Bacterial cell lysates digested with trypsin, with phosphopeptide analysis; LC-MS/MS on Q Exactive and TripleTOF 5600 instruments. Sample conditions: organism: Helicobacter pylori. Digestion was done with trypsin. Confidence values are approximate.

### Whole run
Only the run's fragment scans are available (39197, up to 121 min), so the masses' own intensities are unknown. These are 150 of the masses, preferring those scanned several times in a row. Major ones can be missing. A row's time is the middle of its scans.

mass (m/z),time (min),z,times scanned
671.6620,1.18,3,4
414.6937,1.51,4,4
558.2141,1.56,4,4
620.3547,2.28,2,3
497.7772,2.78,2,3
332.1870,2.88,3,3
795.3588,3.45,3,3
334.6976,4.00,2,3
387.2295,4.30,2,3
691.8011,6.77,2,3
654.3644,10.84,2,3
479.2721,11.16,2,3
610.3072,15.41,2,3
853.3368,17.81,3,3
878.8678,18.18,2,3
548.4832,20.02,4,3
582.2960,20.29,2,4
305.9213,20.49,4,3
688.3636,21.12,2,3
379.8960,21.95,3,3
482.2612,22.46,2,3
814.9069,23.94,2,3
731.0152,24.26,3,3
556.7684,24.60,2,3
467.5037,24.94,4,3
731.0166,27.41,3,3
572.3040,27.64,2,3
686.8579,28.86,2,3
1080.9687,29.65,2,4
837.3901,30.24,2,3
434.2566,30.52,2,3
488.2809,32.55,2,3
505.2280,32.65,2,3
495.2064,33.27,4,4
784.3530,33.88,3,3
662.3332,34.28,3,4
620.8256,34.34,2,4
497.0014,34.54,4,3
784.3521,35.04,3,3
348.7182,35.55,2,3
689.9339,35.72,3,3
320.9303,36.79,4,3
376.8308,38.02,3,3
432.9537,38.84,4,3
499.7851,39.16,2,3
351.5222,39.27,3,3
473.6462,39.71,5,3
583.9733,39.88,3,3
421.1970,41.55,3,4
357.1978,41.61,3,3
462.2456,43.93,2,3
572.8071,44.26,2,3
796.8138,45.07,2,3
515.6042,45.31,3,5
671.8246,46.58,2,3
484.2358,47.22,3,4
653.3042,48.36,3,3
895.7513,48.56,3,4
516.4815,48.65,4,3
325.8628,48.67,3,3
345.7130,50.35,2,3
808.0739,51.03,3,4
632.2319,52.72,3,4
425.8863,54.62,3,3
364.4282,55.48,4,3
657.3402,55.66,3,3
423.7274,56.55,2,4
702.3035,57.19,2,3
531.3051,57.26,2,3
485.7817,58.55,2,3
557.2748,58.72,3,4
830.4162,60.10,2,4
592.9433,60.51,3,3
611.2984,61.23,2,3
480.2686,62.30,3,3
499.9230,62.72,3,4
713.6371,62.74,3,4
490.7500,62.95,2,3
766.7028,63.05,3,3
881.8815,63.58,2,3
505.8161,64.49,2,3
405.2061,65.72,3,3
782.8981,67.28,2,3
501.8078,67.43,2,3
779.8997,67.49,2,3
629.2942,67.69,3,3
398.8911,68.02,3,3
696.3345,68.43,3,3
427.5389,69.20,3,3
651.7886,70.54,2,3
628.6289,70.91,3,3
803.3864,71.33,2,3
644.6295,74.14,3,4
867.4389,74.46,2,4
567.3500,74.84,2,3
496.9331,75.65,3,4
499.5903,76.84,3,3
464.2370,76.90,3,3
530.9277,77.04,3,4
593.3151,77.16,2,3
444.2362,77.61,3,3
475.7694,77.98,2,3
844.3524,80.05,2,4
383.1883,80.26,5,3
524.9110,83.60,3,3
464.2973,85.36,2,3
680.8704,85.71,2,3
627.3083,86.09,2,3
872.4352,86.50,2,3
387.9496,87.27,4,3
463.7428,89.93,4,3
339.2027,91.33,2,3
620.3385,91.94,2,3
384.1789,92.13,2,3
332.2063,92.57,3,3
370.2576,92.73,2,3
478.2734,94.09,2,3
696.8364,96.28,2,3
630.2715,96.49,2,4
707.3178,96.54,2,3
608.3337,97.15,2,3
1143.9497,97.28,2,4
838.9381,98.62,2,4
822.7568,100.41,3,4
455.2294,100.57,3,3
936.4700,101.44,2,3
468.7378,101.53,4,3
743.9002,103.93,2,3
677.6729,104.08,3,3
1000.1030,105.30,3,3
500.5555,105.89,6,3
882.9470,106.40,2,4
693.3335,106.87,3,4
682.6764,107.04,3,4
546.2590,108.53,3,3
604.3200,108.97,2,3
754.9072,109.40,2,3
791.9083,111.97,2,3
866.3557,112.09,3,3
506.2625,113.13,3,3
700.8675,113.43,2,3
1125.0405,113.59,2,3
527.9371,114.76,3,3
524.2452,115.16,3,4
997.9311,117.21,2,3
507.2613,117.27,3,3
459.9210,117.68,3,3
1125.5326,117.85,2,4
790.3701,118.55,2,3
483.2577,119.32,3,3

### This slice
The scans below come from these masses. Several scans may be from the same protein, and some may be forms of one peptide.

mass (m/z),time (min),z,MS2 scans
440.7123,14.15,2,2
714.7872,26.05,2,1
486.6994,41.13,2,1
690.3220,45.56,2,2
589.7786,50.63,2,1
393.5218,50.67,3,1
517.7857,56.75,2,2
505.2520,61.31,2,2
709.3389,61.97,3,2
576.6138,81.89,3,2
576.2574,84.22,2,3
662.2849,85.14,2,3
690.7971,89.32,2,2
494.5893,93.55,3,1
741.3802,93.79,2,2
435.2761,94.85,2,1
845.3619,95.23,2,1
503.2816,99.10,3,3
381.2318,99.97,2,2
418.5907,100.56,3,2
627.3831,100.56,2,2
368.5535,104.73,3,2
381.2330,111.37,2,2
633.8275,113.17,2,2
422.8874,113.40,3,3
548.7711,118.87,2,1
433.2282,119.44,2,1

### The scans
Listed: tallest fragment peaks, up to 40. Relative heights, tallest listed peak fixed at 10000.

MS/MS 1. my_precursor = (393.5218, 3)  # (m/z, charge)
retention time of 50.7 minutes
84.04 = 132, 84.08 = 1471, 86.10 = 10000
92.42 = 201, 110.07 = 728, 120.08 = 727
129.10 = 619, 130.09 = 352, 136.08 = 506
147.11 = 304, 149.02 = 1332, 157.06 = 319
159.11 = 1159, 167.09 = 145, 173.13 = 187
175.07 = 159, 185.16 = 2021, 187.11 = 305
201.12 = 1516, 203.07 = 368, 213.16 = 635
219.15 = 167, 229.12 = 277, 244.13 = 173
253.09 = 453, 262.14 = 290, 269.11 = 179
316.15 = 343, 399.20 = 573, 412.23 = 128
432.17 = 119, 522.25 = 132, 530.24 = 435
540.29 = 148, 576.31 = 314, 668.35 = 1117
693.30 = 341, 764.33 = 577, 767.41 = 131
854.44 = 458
Explained peaks: 147.11 is y1, 262.14 is y2, 399.20 is y3, 530.24 is y4, 693.30 is y5, 764.33 is y6, 187.11 is b2, 129.10 is y1-H2O, 130.09 is y1-NH3, 244.13 is y2-H2O, 159.11 is a2, 175.07 is int(SD-CO), 201.12 is int(DL-CO), 203.07 is int(SD), 229.12 is int(DL), 253.09 is int(HD), 269.11 is int(MH), 316.15 is int(SDL), 432.17 is int(YMH), 84.08 is immonium K-NH3, 86.10 is immonium L/I, 110.07 is immonium H, 136.08 is immonium Y
Proposed peptides:
- VSDLAYMHDK - 99%

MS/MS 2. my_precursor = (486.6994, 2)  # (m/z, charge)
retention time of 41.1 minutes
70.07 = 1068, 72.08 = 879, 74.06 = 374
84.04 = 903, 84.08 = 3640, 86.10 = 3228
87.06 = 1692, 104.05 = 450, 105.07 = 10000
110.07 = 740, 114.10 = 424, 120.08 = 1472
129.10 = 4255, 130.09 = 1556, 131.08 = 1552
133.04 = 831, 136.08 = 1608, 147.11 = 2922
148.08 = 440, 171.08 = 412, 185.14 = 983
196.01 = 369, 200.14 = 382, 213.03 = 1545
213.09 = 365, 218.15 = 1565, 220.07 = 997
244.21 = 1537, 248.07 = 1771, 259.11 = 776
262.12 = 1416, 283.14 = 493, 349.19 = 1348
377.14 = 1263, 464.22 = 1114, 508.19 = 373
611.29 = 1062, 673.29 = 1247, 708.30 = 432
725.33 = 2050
Explained peaks: 147.11 is y1, 218.15 is y2, 349.19 is y3, 464.22 is y4, 611.29 is y5, 725.33 is y6, 248.07 is b2, 129.10 is y1-H2O, 130.09 is y1-NH3, 200.14 is y2-H2O, 708.30 is y6-NH3, 220.07 is a2, 377.14 is int(NFD), 508.19 is int(NFDM), 84.08 is immonium K-NH3, 87.06 is immonium N, 104.05 is immonium M, 120.08 is immonium F, 133.04 is immonium C(cam)
Proposed peptides:
- SC[+57.0215]NFDMAK - 99%

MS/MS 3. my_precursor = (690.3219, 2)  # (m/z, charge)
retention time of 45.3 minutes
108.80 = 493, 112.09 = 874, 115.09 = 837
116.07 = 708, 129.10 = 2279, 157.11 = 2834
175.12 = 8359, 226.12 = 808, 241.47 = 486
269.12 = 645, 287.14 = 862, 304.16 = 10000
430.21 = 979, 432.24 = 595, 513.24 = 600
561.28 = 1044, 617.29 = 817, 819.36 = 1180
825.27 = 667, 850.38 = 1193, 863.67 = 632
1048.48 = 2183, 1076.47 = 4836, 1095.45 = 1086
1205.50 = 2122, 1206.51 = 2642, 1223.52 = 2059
Explained peaks: 175.12 is y1, 304.16 is y2, 617.29 is y5, 819.36 is y7, 1223.52 is y10, 432.24 is b3, 561.28 is b4, 850.38 is b7, 1076.47 is b9, 157.11 is y1-H2O, 287.14 is y2-NH3, 513.24 is y4-NH3, 1206.51 is y10-NH3, 1048.48 is a9, 112.09 is immonium R-NH3
Proposed peptides:
- RQFEAMSPEER - 99%

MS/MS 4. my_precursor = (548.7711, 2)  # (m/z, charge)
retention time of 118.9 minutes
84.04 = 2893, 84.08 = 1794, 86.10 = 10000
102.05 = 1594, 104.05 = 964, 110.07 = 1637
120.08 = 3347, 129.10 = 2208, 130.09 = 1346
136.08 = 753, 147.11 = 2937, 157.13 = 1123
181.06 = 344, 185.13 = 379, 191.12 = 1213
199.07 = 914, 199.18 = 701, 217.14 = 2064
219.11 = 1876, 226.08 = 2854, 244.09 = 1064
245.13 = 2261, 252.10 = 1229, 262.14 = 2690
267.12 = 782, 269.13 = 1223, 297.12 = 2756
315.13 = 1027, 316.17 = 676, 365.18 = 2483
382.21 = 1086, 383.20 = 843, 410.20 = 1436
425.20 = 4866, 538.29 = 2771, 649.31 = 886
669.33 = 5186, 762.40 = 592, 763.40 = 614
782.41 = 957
Explained peaks: 147.11 is y1, 262.14 is y2, 425.20 is y3, 538.29 is y4, 669.33 is y5, 782.41 is y6, 244.09 is b2, 315.13 is b3, 129.10 is y1-H2O, 130.09 is y1-NH3, 383.20 is y6-NH3++, 226.08 is b2-H2O, 297.12 is b3-H2O, 410.20 is b4-H2O, 102.05 is a1, 157.13 is int(AI-CO), 185.13 is int(AI), 217.14 is int(IM-CO), 245.13 is int(IM), 316.17 is int(AIM), 84.04 is immonium E-H2O, 84.08 is immonium K-NH3, 86.10 is immonium L/I, 104.05 is immonium M, 136.08 is immonium Y
Proposed peptides:
- ENAIMIYDK - 50%
- ENALMIYDK - 50%

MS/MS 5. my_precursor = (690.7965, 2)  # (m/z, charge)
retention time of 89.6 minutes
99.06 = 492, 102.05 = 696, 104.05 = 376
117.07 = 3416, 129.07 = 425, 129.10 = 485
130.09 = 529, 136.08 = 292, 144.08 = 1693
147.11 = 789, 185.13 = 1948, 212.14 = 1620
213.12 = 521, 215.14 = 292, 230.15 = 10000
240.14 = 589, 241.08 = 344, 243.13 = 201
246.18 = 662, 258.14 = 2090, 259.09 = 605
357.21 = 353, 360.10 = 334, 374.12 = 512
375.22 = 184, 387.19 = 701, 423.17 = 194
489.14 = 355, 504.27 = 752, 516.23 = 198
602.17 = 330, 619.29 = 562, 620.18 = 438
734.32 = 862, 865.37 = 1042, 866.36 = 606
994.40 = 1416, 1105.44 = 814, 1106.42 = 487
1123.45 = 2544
Explained peaks: 147.11 is y1, 246.18 is y2, 375.22 is y3, 504.27 is y4, 619.29 is y5, 734.32 is y6, 865.37 is y7, 994.40 is y8, 1123.45 is y9, 258.14 is b2, 387.19 is b3, 516.23 is b4, 129.10 is y1-H2O, 130.09 is y1-NH3, 357.21 is y3-H2O, 1105.44 is y9-H2O, 1106.42 is y9-NH3, 240.14 is b2-H2O, 117.07 is a1, 230.15 is a2, 215.14 is int(LE-CO), 241.08 is int(EE-H2O), 243.13 is int(LE), 259.09 is int(EE), 360.10 is int(DDE), 374.12 is int(DEE), 489.14 is int(DDEE), 102.05 is immonium E, 104.05 is immonium M
Proposed peptides:
- [+57.0215]-SLEEMDDEEVK - 60%
- other - 40%

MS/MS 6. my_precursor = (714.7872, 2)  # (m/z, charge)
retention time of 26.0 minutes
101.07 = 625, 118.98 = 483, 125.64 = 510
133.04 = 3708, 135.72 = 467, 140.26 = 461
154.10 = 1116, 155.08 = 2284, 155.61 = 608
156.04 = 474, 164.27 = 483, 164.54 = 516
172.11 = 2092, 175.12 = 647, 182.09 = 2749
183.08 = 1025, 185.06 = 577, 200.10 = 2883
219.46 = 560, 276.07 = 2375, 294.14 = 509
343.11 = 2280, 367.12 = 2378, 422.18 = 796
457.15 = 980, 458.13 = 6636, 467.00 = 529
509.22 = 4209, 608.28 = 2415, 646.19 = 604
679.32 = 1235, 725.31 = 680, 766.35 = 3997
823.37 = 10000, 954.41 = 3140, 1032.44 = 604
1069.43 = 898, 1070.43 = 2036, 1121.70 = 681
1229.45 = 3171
Explained peaks: 175.12 is y1, 422.18 is y3, 509.22 is y4, 608.28 is y5, 679.32 is y6, 766.35 is y7, 823.37 is y8, 954.41 is y9, 1069.43 is y10, 1229.45 is y11, 200.10 is b2, 182.09 is b2-H2O, 183.08 is b2-NH3, 343.11 is b3-NH3, 457.15 is b4-H2O, 458.13 is b4-NH3, 646.19 is b6-NH3, 101.07 is a1, 172.11 is a2, 276.07 is int(C[+57.0215]D), 133.04 is immonium C(cam)
Proposed peptides:
- QAC[+57.0215]DMGSAVSC[+57.0215]SR - 99%

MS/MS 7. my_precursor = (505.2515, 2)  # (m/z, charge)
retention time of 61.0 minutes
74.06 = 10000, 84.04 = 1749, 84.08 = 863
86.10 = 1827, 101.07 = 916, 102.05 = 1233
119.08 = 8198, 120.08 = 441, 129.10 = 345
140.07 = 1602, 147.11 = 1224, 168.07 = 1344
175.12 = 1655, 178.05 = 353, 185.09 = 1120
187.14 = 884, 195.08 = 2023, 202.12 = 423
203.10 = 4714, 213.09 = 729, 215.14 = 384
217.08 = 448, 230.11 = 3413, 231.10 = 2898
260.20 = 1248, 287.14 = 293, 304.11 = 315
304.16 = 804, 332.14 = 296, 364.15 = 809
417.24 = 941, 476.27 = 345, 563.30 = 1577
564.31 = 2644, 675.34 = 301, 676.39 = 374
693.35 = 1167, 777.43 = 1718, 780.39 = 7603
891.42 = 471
Explained peaks: 175.12 is y1, 304.16 is y2, 417.24 is y3, 564.31 is y4, 693.35 is y5, 780.39 is y6, 230.11 is b2, 287.14 is y2-NH3, 675.34 is y5-H2O, 891.42 is y7-NH3, 213.09 is b2-NH3, 74.06 is a1, 202.12 is a2, 217.08 is int(SE), 364.15 is int(SEF), 84.04 is immonium E-H2O, 86.10 is immonium L/I, 101.07 is immonium Q, 102.05 is immonium E, 120.08 is immonium F
Proposed peptides:
- TQSEFLER - 99%
Likely co-fragmented peptide: TETLSSELK (2+), giving 147.11 is y1, 231.10 is b2, 260.20 is y2, 332.14 is b3, 476.27 is y4, 563.30 is y5, 676.39 is y6, 777.43 is y7

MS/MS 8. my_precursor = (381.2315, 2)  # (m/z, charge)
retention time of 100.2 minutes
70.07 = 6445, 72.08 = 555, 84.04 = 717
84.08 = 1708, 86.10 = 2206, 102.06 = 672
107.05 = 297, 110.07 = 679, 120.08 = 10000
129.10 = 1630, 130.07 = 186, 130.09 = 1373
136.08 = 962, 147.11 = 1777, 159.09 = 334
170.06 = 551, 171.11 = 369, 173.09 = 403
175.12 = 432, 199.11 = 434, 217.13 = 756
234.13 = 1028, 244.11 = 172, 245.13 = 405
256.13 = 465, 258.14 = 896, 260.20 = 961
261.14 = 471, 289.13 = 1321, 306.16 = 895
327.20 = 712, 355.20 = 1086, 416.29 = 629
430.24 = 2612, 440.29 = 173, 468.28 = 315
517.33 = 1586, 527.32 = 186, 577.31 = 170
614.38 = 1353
Explained peaks: 147.11 is y1, 260.20 is y2, 416.29 is y4, 517.33 is y5, 614.38 is y6, 245.13 is b2, 129.10 is y1-H2O, 130.09 is y1-NH3, 217.13 is a2, 171.11 is int(PT-CO), 199.11 is int(PT), 256.13 is int(PTG), 258.14 is int(TGV), 355.20 is int(PTGV), 468.28 is int(PTGVL), 70.07 is immonium P, 72.08 is immonium V, 84.08 is immonium K-NH3, 86.10 is immonium L/I, 120.08 is immonium F
Proposed peptides:
- FPTGVLK - 99%

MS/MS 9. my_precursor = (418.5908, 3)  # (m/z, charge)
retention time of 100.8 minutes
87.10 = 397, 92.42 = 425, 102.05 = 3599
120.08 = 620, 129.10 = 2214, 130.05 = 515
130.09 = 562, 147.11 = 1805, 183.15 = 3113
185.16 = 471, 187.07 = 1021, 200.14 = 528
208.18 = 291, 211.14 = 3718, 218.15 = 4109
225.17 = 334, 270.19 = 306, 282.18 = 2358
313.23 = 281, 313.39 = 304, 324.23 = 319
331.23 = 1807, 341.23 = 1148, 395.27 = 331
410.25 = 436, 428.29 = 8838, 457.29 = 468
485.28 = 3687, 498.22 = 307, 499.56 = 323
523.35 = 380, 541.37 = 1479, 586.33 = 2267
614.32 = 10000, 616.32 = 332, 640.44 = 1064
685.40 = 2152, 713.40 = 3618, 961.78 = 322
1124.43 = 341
Explained peaks: 147.11 is y1, 218.15 is y2, 331.23 is y3, 428.29 is y4, 541.37 is y5, 640.44 is y6, 270.19 is b2, 341.23 is b3, 485.28 is b5, 614.32 is b6, 713.40 is b7, 129.10 is y1-H2O, 130.09 is y1-NH3, 200.14 is y2-H2O, 410.25 is b4-H2O, 313.23 is a3, 457.29 is a5, 586.33 is a6, 685.40 is a7, 183.15 is int(LP-CO), 187.07 is int(GE), 211.14 is int(LP), 282.18 is int(PLA), 324.23 is int(LPL), 395.27 is int(LPLA), 102.05 is immonium E
Proposed peptides:
- RLASGEVLPLAK - 99%

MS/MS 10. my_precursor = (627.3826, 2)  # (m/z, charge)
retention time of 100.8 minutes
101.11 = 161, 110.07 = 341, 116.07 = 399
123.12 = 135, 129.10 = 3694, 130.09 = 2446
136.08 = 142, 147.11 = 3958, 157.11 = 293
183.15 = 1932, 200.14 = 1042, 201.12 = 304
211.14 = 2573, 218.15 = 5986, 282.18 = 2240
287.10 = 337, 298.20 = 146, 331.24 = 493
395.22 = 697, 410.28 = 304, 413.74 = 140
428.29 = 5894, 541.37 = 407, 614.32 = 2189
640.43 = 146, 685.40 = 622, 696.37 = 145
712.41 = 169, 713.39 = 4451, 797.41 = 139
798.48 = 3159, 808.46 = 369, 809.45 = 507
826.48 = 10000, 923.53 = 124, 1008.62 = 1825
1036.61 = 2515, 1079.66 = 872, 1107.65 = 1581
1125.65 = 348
Same neutral mass as scan 9, in a different charge state and at about the same time. The peaks in common include scan 9's b6, b7, y1, y2, y3, y4, y5 and y6.
Explained peaks: 147.11 is y1, 218.15 is y2, 331.24 is y3, 428.29 is y4, 541.37 is y5, 640.43 is y6, 614.32 is b6, 713.39 is b7, 826.48 is b8, 413.74 is b8++, 923.53 is b9, 1036.61 is b10, 1107.65 is b11, 129.10 is y1-H2O, 130.09 is y1-NH3, 200.14 is y2-H2O, 201.12 is y2-NH3, 410.28 is y4-H2O, 696.37 is b7-NH3, 808.46 is b8-H2O, 809.45 is b8-NH3, 685.40 is a7, 798.48 is a8, 1008.62 is a10, 1079.66 is a11, 183.15 is int(LP-CO), 211.14 is int(LP), 282.18 is int(PLA), 101.11 is immonium K
Proposed peptides:
- RLASGEVLPLAK - 99%

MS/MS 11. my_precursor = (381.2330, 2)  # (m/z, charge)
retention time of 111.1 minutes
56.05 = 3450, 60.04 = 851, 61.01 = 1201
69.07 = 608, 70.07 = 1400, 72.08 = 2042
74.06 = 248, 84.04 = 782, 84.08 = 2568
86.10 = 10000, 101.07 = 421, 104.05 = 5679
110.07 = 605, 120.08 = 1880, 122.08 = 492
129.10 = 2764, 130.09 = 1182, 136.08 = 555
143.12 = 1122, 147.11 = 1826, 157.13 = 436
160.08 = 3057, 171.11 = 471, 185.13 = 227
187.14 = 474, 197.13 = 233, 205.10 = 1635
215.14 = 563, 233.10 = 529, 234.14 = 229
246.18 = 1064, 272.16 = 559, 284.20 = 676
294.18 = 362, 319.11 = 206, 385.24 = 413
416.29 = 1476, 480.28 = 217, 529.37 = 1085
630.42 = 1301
Explained peaks: 147.11 is y1, 246.18 is y2, 416.29 is y4, 529.37 is y5, 630.42 is y6, 233.10 is b2, 129.10 is y1-H2O, 130.09 is y1-NH3, 205.10 is a2, 143.12 is int(IG-CO), 171.11 is int(IG), 187.14 is int(TI-CO), 197.13 is int(TI-H2O), 215.14 is int(TI), 272.16 is int(TIG), 284.20 is int(IGL), 385.24 is int(TIGL), 72.08 is immonium V, 74.06 is immonium T, 84.08 is immonium K-NH3, 86.10 is immonium L/I, 104.05 is immonium M
Proposed peptides:
- MTIGLVK - 98%

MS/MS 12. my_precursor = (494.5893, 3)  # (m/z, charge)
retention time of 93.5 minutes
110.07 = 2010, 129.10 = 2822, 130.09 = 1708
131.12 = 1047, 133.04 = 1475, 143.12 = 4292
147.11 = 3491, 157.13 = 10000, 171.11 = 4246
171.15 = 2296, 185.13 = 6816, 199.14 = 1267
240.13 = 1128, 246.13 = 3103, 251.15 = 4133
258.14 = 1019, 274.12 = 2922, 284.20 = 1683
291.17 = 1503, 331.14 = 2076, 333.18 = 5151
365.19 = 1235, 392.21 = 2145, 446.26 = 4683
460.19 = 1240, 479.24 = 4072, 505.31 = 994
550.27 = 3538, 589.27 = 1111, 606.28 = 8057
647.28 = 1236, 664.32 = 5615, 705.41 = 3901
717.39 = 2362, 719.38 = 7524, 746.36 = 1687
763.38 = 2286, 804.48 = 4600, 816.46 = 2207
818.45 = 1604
Explained peaks: 147.11 is y1, 333.18 is y3, 446.26 is y4, 719.38 is y6, 818.45 is y7, 251.15 is b2, 365.19 is b3, 479.24 is b4, 550.27 is b5, 664.32 is b6, 763.38 is b7, 129.10 is y1-H2O, 130.09 is y1-NH3, 258.14 is y2-H2O, 589.27 is y5-NH3, 746.36 is b7-NH3, 143.12 is int(LG-CO), 171.11 is int(LG), 246.13 is int(LC[+57.0215]-CO), 274.12 is int(LC[+57.0215]), 331.14 is int(C[+57.0215]LG), 460.19 is int(C[+57.0215]LGE), 110.07 is immonium H, 133.04 is immonium C(cam)
Proposed peptides:
- LHNNANVLC[+57.0215]LGEK - 99%
Likely co-fragmented peptide: AIVVTITSGK (2+), giving 185.13 is b2, 284.20 is b3, 291.17 is y3, 392.21 is y4, 705.41 is y7, 804.48 is y8

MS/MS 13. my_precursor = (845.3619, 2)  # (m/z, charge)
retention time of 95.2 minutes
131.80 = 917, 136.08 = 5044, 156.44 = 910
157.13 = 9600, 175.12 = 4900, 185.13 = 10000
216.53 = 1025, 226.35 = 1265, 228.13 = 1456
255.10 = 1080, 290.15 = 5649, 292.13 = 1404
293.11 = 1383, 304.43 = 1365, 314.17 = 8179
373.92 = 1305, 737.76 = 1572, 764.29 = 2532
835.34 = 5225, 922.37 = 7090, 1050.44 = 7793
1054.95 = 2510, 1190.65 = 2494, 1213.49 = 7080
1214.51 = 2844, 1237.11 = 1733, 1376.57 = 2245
Explained peaks: 175.12 is y1, 290.15 is y2, 764.29 is y6, 835.34 is y7, 922.37 is y8, 1050.44 is y9, 1213.49 is y10, 1376.57 is y11, 185.13 is b2, 314.17 is b3, 1214.51 is b10, 157.13 is a2, 292.13 is int(YQ), 293.11 is int(EY), 136.08 is immonium Y
Proposed peptides:
- ALEYYQSAC[+57.0215]QADDR - 99%

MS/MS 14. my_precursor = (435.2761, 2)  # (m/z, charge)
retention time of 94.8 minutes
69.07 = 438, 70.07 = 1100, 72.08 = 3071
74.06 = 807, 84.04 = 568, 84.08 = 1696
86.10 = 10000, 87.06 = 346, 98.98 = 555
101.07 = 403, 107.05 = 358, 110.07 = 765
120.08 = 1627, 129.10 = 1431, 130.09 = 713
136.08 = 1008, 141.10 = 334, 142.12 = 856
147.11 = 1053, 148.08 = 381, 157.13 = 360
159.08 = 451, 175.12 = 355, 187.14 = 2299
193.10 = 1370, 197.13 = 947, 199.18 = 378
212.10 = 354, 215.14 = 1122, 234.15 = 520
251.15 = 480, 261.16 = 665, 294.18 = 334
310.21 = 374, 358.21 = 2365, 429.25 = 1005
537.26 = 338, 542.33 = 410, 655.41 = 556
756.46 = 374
Explained peaks: 147.11 is y1, 261.16 is y2, 358.21 is y3, 429.25 is y4, 542.33 is y5, 655.41 is y6, 756.46 is y7, 215.14 is b2, 129.10 is y1-H2O, 130.09 is y1-NH3, 197.13 is b2-H2O, 310.21 is b3-H2O, 187.14 is a2, 212.10 is int(PN), 70.07 is immonium P, 74.06 is immonium T, 84.08 is immonium K-NH3, 86.10 is immonium L/I, 87.06 is immonium N
Proposed peptides:
- ITLLAPNK - 65%
- ITILAPNK - 35%

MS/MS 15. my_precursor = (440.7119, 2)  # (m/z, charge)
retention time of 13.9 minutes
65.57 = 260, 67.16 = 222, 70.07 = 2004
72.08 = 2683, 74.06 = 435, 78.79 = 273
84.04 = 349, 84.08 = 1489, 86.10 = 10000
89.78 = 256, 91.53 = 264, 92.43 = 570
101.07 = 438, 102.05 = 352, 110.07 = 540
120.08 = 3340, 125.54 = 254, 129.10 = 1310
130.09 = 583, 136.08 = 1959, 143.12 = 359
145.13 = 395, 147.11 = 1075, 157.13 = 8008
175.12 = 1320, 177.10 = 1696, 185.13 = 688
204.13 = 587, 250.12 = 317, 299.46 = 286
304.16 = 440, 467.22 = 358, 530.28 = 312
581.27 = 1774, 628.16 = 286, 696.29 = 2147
Explained peaks: 175.12 is y1, 304.16 is y2, 467.22 is y3, 581.27 is y4, 185.13 is b2, 157.13 is a2, 84.04 is immonium E-H2O, 86.10 is immonium L/I, 102.05 is immonium E, 136.08 is immonium Y
Proposed peptides:
- ALDNYER - 98%

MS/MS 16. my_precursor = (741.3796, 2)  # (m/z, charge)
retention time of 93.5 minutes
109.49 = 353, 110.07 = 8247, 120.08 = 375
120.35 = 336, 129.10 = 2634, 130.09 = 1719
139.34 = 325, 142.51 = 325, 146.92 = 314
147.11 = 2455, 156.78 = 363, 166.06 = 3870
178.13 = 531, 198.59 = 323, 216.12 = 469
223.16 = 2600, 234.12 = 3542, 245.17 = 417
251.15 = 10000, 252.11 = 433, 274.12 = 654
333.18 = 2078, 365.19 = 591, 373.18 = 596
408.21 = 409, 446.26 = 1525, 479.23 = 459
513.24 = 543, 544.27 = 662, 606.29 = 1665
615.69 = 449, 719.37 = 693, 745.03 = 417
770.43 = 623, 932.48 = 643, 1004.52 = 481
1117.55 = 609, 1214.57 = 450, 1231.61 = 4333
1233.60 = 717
Same neutral mass as scan 12, in a different charge state and at about the same time. Shared peaks include that scan's b2, b3, b4, y1, y3, y4 and y6.
Explained peaks: 147.11 is y1, 333.18 is y3, 446.26 is y4, 606.29 is y5, 719.37 is y6, 932.48 is y8, 1117.55 is y10, 1231.61 is y11, 251.15 is b2, 365.19 is b3, 479.23 is b4, 129.10 is y1-H2O, 130.09 is y1-NH3, 1214.57 is y11-NH3, 373.18 is b7-H2O++, 223.16 is a2, 252.11 is int(HN), 274.12 is int(LC[+57.0215]), 110.07 is immonium H
Proposed peptides:
- LHNNANVLC[+57.0215]LGEK - 99%

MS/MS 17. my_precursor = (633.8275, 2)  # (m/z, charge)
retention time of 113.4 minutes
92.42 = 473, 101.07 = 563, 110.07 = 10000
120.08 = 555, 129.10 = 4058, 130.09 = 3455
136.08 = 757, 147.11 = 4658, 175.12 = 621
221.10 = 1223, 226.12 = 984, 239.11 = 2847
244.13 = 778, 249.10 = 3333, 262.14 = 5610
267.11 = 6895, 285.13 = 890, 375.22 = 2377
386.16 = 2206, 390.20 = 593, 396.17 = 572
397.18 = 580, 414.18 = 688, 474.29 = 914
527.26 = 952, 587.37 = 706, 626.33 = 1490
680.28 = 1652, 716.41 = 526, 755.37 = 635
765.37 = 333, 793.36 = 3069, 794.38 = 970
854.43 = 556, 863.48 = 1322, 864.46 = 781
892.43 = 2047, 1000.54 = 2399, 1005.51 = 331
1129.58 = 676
Explained peaks: 147.11 is y1, 262.14 is y2, 375.22 is y3, 474.29 is y4, 587.37 is y5, 716.41 is y6, 863.48 is y7, 1000.54 is y8, 1129.58 is y9, 267.11 is b2, 680.28 is b5, 793.36 is b6, 397.18 is b6++, 892.43 is b7, 1005.51 is b8, 129.10 is y1-H2O, 130.09 is y1-NH3, 244.13 is y2-H2O, 249.10 is b2-H2O, 386.16 is b3-H2O, 239.11 is a2, 765.37 is a6, 285.13 is int(HF), 390.20 is int(FEL), 396.17 is int(EHF-H2O), 414.18 is int(EHF), 110.07 is immonium H, 120.08 is immonium F
Proposed peptides:
- HEHFELVLDK - 99%

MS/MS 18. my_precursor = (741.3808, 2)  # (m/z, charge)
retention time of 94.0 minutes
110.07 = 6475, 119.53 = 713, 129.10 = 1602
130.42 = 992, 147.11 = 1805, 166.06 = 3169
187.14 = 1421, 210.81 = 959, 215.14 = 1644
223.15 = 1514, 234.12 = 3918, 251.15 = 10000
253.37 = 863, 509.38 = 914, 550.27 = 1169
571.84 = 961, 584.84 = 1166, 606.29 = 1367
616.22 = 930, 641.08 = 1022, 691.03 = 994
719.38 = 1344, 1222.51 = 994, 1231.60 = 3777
The same neutral mass as scan 12, in a different charge state and at about the same time. Shared peaks include that scan's b2, b5, y1 and y6.
Explained peaks: 147.11 is y1, 606.29 is y5, 719.38 is y6, 1231.60 is y11, 251.15 is b2, 550.27 is b5, 129.10 is y1-H2O, 223.15 is a2, 110.07 is immonium H
Proposed peptides:
- LHNNANVLC[+57.0215]LGEK - 90%

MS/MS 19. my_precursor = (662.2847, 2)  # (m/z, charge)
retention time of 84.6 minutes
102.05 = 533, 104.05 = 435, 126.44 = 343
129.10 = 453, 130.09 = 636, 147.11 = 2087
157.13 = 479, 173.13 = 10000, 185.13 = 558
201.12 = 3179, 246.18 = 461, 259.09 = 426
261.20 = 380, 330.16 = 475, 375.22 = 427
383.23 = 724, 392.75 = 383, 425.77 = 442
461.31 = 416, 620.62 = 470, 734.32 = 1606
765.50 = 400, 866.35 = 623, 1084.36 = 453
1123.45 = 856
Explained peaks: 147.11 is y1, 246.18 is y2, 375.22 is y3, 734.32 is y6, 1123.45 is y9, 201.12 is b2, 330.16 is b3, 129.10 is y1-H2O, 130.09 is y1-NH3, 173.13 is a2, 259.09 is int(EE), 102.05 is immonium E, 104.05 is immonium M
Proposed peptides:
- SLEEMDDEEVK - 99%

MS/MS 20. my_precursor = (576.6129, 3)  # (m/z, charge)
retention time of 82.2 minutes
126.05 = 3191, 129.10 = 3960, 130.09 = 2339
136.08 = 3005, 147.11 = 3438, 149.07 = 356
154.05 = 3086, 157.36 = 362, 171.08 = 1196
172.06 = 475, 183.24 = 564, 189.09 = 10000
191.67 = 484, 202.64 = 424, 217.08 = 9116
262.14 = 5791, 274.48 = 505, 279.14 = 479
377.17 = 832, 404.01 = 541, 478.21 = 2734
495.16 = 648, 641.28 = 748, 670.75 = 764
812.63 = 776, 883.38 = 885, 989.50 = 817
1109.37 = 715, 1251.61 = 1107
Explained peaks: 147.11 is y1, 262.14 is y2, 377.17 is y3, 189.09 is y3++, 478.21 is y4, 641.28 is y5, 217.08 is b2, 129.10 is y1-H2O, 130.09 is y1-NH3, 136.08 is immonium Y
Proposed peptides:
- SELYRPNQVYTDDK - 90%

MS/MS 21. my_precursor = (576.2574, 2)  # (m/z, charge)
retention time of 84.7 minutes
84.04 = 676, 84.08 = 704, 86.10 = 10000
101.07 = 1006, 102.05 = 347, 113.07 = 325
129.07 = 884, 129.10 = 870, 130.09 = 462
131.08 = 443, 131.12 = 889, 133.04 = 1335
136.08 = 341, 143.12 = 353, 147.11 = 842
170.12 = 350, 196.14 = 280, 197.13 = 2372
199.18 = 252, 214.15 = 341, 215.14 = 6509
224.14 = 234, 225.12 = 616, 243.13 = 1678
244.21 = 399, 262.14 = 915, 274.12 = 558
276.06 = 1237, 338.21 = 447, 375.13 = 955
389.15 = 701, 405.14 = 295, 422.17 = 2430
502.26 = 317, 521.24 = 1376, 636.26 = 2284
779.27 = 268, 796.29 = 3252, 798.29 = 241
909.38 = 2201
Explained peaks: 147.11 is y1, 262.14 is y2, 422.17 is y3, 521.24 is y4, 636.26 is y5, 796.29 is y6, 909.38 is y7, 243.13 is b2, 129.10 is y1-H2O, 130.09 is y1-NH3, 405.14 is y3-NH3, 779.27 is y6-NH3, 225.12 is b2-H2O, 338.21 is b3-H2O, 102.05 is a1, 215.14 is a2, 274.12 is int(LC[+57.0215]), 276.06 is int(C[+57.0215]D), 375.13 is int(C[+57.0215]DV), 389.15 is int(LC[+57.0215]D), 84.04 is immonium E-H2O, 84.08 is immonium K-NH3, 86.10 is immonium L/I, 133.04 is immonium C(cam)
Proposed peptides:
- EILC[+57.0215]DVC[+57.0215]DK - 99%

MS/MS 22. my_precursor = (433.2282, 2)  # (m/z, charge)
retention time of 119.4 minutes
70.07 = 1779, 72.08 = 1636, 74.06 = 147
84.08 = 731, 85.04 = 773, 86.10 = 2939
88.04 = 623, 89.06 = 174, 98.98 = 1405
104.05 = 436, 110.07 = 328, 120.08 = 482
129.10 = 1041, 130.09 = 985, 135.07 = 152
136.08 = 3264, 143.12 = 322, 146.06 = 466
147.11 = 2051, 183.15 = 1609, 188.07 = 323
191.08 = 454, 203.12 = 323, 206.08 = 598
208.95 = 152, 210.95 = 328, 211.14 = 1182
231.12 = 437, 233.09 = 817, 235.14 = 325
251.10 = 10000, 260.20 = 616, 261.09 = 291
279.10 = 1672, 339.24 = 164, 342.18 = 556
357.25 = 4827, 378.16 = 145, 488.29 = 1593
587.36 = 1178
Explained peaks: 147.11 is y1, 260.20 is y2, 357.25 is y3, 488.29 is y4, 587.36 is y5, 279.10 is b2, 378.16 is b3, 129.10 is y1-H2O, 130.09 is y1-NH3, 339.24 is y3-H2O, 261.09 is b2-H2O, 88.04 is a1, 251.10 is a2, 183.15 is int(PI-CO), 203.12 is int(VM-CO), 211.14 is int(PI), 231.12 is int(VM), 342.18 is int(MPI), 70.07 is immonium P, 72.08 is immonium V, 84.08 is immonium K-NH3, 86.10 is immonium L/I, 104.05 is immonium M, 136.08 is immonium Y
Proposed peptides:
- DYVMPIK - 99%

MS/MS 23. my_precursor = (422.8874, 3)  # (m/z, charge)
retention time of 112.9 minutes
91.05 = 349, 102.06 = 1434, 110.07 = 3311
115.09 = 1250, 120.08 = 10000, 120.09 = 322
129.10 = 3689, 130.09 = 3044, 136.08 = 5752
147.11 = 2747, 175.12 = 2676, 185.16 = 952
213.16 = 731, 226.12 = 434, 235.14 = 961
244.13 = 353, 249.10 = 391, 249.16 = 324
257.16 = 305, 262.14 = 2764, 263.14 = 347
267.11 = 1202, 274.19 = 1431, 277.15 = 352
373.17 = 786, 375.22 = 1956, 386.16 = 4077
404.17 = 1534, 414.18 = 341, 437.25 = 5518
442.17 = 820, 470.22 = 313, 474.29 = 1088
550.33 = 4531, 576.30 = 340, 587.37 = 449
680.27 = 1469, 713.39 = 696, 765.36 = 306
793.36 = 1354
Same neutral mass as scan 17, in a different charge state. The peaks in common include scan 17's b2, b5, b6, y1, y2, y3, y4 and y5.
Explained peaks: 147.11 is y1, 262.14 is y2, 375.22 is y3, 474.29 is y4, 587.37 is y5, 267.11 is b2, 404.17 is b3, 680.27 is b5, 793.36 is b6, 129.10 is y1-H2O, 130.09 is y1-NH3, 244.13 is y2-H2O, 249.10 is b2-H2O, 386.16 is b3-H2O, 185.16 is int(LV-CO), 213.16 is int(LV), 414.18 is int(EHF), 102.06 is immonium E, 110.07 is immonium H, 120.08 is immonium F
Proposed peptides:
- HEHFELVLDK - 99%

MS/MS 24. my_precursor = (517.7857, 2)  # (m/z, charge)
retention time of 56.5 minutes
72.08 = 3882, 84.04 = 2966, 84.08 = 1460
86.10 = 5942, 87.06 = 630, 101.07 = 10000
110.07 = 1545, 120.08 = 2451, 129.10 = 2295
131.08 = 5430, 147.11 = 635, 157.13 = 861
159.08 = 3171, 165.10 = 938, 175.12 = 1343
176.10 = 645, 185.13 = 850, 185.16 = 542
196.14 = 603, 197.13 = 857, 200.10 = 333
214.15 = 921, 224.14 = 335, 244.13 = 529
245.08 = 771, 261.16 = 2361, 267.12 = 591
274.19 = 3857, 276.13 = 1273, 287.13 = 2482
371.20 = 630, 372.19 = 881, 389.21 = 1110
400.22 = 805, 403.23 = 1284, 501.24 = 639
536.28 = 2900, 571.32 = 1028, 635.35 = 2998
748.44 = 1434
Explained peaks: 147.11 is y1, 261.16 is y2, 389.21 is y3, 536.28 is y4, 635.35 is y5, 748.44 is y6, 159.08 is b2, 287.13 is b3, 400.22 is b4, 129.10 is y1-H2O, 244.13 is y2-NH3, 371.20 is y3-H2O, 372.19 is y3-NH3, 131.08 is a2, 200.10 is int(AQ), 276.13 is int(FQ), 72.08 is immonium V, 84.04 is immonium Q-NH3, 84.08 is immonium K-NH3, 86.10 is immonium L/I, 87.06 is immonium N, 101.07 is immonium Q, 120.08 is immonium F
Proposed peptides:
- SAQIVFQNK - 99%

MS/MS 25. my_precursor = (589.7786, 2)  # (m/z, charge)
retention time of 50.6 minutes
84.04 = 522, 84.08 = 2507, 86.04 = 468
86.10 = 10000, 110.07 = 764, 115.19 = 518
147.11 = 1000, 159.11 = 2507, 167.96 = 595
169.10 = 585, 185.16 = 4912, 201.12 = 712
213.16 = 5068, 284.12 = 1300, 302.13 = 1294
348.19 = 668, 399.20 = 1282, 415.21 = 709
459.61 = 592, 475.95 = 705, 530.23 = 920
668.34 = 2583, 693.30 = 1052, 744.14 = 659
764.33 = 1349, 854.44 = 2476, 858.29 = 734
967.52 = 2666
The same neutral mass as scan 1, in a different charge state and at about the same time. Shared peaks include that scan's y1, y3, y4, y5 and y6.
Explained peaks: 147.11 is y1, 399.20 is y3, 530.23 is y4, 693.30 is y5, 764.33 is y6, 302.13 is b3, 415.21 is b4, 169.10 is b2-H2O, 284.12 is b3-H2O, 159.11 is a2, 348.19 is int(LAY), 84.08 is immonium K-NH3, 86.10 is immonium L/I, 110.07 is immonium H
Proposed peptides:
- VSDLAYMHDK - 99%

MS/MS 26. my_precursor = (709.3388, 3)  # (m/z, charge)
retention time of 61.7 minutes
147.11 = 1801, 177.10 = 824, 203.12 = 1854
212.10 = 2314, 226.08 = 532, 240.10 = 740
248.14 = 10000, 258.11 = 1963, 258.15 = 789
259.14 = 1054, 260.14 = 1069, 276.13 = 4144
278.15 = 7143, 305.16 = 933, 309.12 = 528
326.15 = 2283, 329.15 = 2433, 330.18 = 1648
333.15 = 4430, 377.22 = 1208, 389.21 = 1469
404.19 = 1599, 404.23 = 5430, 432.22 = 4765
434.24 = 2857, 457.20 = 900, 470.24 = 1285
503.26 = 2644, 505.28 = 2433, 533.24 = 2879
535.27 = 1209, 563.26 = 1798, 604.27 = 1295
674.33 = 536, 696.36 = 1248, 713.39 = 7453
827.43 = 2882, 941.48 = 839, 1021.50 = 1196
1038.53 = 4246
Explained peaks: 147.11 is y1, 389.21 is y3, 503.26 is y4, 713.39 is y6, 827.43 is y7, 941.48 is y8, 1038.53 is y9, 276.13 is b2, 404.19 is b3, 533.24 is b4, 604.27 is b5, 258.15 is y2-NH3, 696.36 is y6-NH3, 1021.50 is y9-NH3, 248.14 is a2, 212.10 is int(NP), 240.10 is int(QE-H2O), 258.11 is int(QE), 326.15 is int(NNP), 329.15 is int(QEA), 457.20 is int(QEAQ), 470.24 is int(INNQ)
Proposed peptides:
- [+57.0215]-AFQEAQQNNPNNPINNQK - 70%
- other - 30%

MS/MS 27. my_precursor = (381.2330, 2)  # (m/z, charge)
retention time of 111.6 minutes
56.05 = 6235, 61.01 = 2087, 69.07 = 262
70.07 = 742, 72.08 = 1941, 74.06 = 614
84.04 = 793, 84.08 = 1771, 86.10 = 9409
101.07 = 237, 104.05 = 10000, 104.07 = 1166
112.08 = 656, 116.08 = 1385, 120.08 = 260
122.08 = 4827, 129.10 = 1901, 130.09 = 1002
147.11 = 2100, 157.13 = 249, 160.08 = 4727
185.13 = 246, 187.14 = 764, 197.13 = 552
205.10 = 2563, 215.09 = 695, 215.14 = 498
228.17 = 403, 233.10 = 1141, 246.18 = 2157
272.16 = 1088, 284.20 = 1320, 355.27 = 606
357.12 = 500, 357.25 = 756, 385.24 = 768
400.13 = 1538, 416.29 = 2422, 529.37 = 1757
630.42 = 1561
The same precursor as scan 11. Recurring here: that scan's b2, y1, y2, y4, y5 and y6.
Explained peaks: 147.11 is y1, 246.18 is y2, 416.29 is y4, 529.37 is y5, 630.42 is y6, 233.10 is b2, 129.10 is y1-H2O, 130.09 is y1-NH3, 228.17 is y2-H2O, 215.09 is b2-H2O, 205.10 is a2, 187.14 is int(TI-CO), 197.13 is int(TI-H2O), 215.14 is int(TI), 272.16 is int(TIG), 284.20 is int(IGL), 385.24 is int(TIGL), 72.08 is immonium V, 74.06 is immonium T, 84.08 is immonium K-NH3, 86.10 is immonium L/I, 104.05 is immonium M
Proposed peptides:
- MTIGLVK - 99%

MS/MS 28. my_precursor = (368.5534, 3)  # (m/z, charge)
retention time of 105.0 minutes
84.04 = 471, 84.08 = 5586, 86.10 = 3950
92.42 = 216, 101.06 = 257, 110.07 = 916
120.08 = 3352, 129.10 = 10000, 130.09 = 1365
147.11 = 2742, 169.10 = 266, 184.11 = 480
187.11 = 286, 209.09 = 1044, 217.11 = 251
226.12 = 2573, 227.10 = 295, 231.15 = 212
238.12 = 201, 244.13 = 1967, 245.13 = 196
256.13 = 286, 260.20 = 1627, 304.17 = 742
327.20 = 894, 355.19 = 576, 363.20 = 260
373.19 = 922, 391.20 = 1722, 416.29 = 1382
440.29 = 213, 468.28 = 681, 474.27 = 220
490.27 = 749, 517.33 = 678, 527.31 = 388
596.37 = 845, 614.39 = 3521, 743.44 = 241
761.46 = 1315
Against scan 8, this peptide measures about 342.19 Da heavier. Shared peaks include that scan's y1, y2, y4, y5 and y6.
Explained peaks: 147.11 is y1, 260.20 is y2, 416.29 is y4, 517.33 is y5, 614.39 is y6, 761.46 is y7, 490.27 is b4, 129.10 is y1-H2O, 130.09 is y1-NH3, 596.37 is y6-H2O, 743.44 is y7-H2O, 187.11 is a2, 238.12 is int(PTG-H2O), 244.13 is int(DK), 245.13 is int(FP), 256.13 is int(PTG), 355.19 is int(PTGV), 391.20 is int(DKF), 468.28 is int(PTGVL), 474.27 is int(KFPT), 84.08 is immonium K-NH3, 86.10 is immonium L/I, 120.08 is immonium F
Proposed peptides:
- VDKFPTGVLK - 99%

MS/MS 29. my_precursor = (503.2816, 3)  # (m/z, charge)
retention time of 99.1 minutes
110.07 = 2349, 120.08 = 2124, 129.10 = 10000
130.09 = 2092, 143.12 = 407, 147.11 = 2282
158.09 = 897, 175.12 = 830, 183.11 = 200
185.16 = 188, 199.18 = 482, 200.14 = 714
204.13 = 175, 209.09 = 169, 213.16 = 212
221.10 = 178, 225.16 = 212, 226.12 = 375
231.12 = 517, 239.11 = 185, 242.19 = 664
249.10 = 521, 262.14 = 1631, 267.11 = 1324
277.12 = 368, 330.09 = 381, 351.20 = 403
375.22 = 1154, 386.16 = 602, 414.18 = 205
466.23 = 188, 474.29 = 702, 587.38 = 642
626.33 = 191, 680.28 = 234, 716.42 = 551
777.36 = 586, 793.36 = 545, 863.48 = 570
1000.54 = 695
Compared with scan 17, the neutral mass is about 241.18 Da heavier. The peaks in common include scan 17's y1, y2, y3, y4, y5, y6, y7 and y8.
Explained peaks: 147.11 is y1, 262.14 is y2, 375.22 is y3, 474.29 is y4, 587.38 is y5, 716.42 is y6, 863.48 is y7, 1000.54 is y8, 242.19 is b2, 129.10 is y1-H2O, 130.09 is y1-NH3, 225.16 is b2-NH3, 185.16 is int(LV-CO), 213.16 is int(LV), 239.11 is int(HE-CO), 249.10 is int(HE-H2O), 267.11 is int(HE), 277.12 is int(FE), 414.18 is int(EHF), 110.07 is immonium H, 120.08 is immonium F
Proposed peptides:
- LKHEHFELVLDK - 99%

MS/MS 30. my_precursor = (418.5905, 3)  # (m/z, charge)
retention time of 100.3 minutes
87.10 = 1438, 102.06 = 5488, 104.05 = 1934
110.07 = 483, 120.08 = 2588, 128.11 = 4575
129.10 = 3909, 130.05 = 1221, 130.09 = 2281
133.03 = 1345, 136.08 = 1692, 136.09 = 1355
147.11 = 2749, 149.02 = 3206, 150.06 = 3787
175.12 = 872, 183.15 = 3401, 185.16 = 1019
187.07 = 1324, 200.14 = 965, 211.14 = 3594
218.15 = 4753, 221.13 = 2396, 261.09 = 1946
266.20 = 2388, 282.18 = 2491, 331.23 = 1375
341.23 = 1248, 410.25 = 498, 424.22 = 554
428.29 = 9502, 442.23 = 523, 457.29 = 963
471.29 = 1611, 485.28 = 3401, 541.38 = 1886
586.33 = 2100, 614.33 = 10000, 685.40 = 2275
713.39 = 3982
Same precursor as scan 9. Shared peaks include that scan's b5, b6, b7, y1, y2, y3, y4 and y5.
Explained peaks: 147.11 is y1, 218.15 is y2, 331.23 is y3, 428.29 is y4, 541.38 is y5, 341.23 is b3, 485.28 is b5, 614.33 is b6, 713.39 is b7, 129.10 is y1-H2O, 130.09 is y1-NH3, 200.14 is y2-H2O, 410.25 is b4-H2O, 457.29 is a5, 586.33 is a6, 685.40 is a7, 183.15 is int(LP-CO), 187.07 is int(GE), 211.14 is int(LP), 282.18 is int(PLA), 102.06 is immonium E
Proposed peptides:
- RLASGEVLPLAK - 99%

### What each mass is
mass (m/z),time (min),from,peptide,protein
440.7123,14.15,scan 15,ALDNYER,hcpE
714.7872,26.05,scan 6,QAC[+57.0215]DMGSAVSC[+57.0215]SR,hcpE
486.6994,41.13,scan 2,SC[+57.0215]NFDMAK,hcpE
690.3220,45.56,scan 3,RQFEAMSPEER,oorB
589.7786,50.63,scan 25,VSDLAYMHDK,SH3 domain-containing protein (A0AAE7TRY4)
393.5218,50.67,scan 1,VSDLAYMHDK,SH3 domain-containing protein (A0AAE7TRY4)
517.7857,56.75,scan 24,SAQIVFQNK,minC
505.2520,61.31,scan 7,TQSEFLER,edd
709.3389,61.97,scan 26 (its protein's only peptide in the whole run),[+57.0215]-AFQEAQQNNPNNPINNQK (uncertain),"aroQ, if the peptide is right (rests on one peptide)"
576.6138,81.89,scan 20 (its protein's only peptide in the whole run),SELYRPNQVYTDDK,Outer membrane protein (A0AAC8N0J6) (rests on one peptide)
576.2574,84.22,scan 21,EILC[+57.0215]DVC[+57.0215]DK,HP_1588 (or a close relative)
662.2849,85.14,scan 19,SLEEMDDEEVK,HP_1588 (or a close relative)
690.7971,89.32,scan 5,[+57.0215]-SLEEMDDEEVK (uncertain),"HP_1588 (or a close relative), if the peptide is right"
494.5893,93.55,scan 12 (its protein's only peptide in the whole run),LHNNANVLC[+57.0215]LGEK,Ribose 5-phosphate isomerase B (A0A2A6TU56) (rests on one peptide)
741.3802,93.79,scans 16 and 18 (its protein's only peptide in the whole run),LHNNANVLC[+57.0215]LGEK,Ribose 5-phosphate isomerase B (A0A2A6TU56) (rests on one peptide)
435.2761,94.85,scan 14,ITLLAPNK (I or L uncertain),mfd
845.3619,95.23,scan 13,ALEYYQSAC[+57.0215]QADDR,hcpE
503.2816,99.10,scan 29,LKHEHFELVLDK,Biotin carboxyl carrier protein of acetyl-CoA carboxylase (A0ABD6QVW9)
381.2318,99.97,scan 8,FPTGVLK,oorB
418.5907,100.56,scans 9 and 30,RLASGEVLPLAK,a variant or close relative of edd
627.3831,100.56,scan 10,RLASGEVLPLAK,a variant or close relative of edd
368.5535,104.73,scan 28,VDKFPTGVLK,oorB
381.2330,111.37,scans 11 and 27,MTIGLVK,Alanine dehydrogenase 1 (A0AB36KHG9)
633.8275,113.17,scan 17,HEHFELVLDK,Biotin carboxyl carrier protein of acetyl-CoA carboxylase (A0ABD6QVW9)
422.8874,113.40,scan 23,HEHFELVLDK,Biotin carboxyl carrier protein of acetyl-CoA carboxylase (A0ABD6QVW9)
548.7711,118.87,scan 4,ENAIMIYDK (I or L uncertain),hcpE
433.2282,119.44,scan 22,DYVMPIK,SH3 domain-containing protein (A0AAE7TRY4)

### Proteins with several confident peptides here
- Scans 1, 22 and 25: 2 peptides of SH3 domain-containing protein (HG562_00415, A0AAE7TRY4). These scans cover residues 190-199 and 209-215 of its 457 residues.
- Scans 2, 4, 6, 13 and 15: 5 peptides of Beta-lactamase (hcpE, A5JG90). These scans cover residues 82-95, 159-166, 268-280, 298-304 and 328-336 of its 355 residues.
- Scans 3, 8 and 28: 3 peptides of OorB subunit of 2-oxoglutarate:acceptor oxidoreductase (oorB, O68229). These scans cover residues 231-251 of its 274 residues.
- Scans 7, 9, 10 and 30: 2 peptides of Phosphogluconate dehydratase (edd, P56111) or of its close relatives.
- Scans 17, 23 and 29: 2 peptides of Biotin carboxyl carrier protein of acetyl-CoA carboxylase (B0X56_06820, A0ABD6QVW9). These scans cover residues 23-34 of its 161 residues.
- Scans 19 and 21: 2 peptides of UPF0174 protein HP_1588 (HP_1588, O26107). These scans cover residues 86-94 and 120-130 of its 253 residues. Each could also come from a close relative. Scan 5 may belong here too.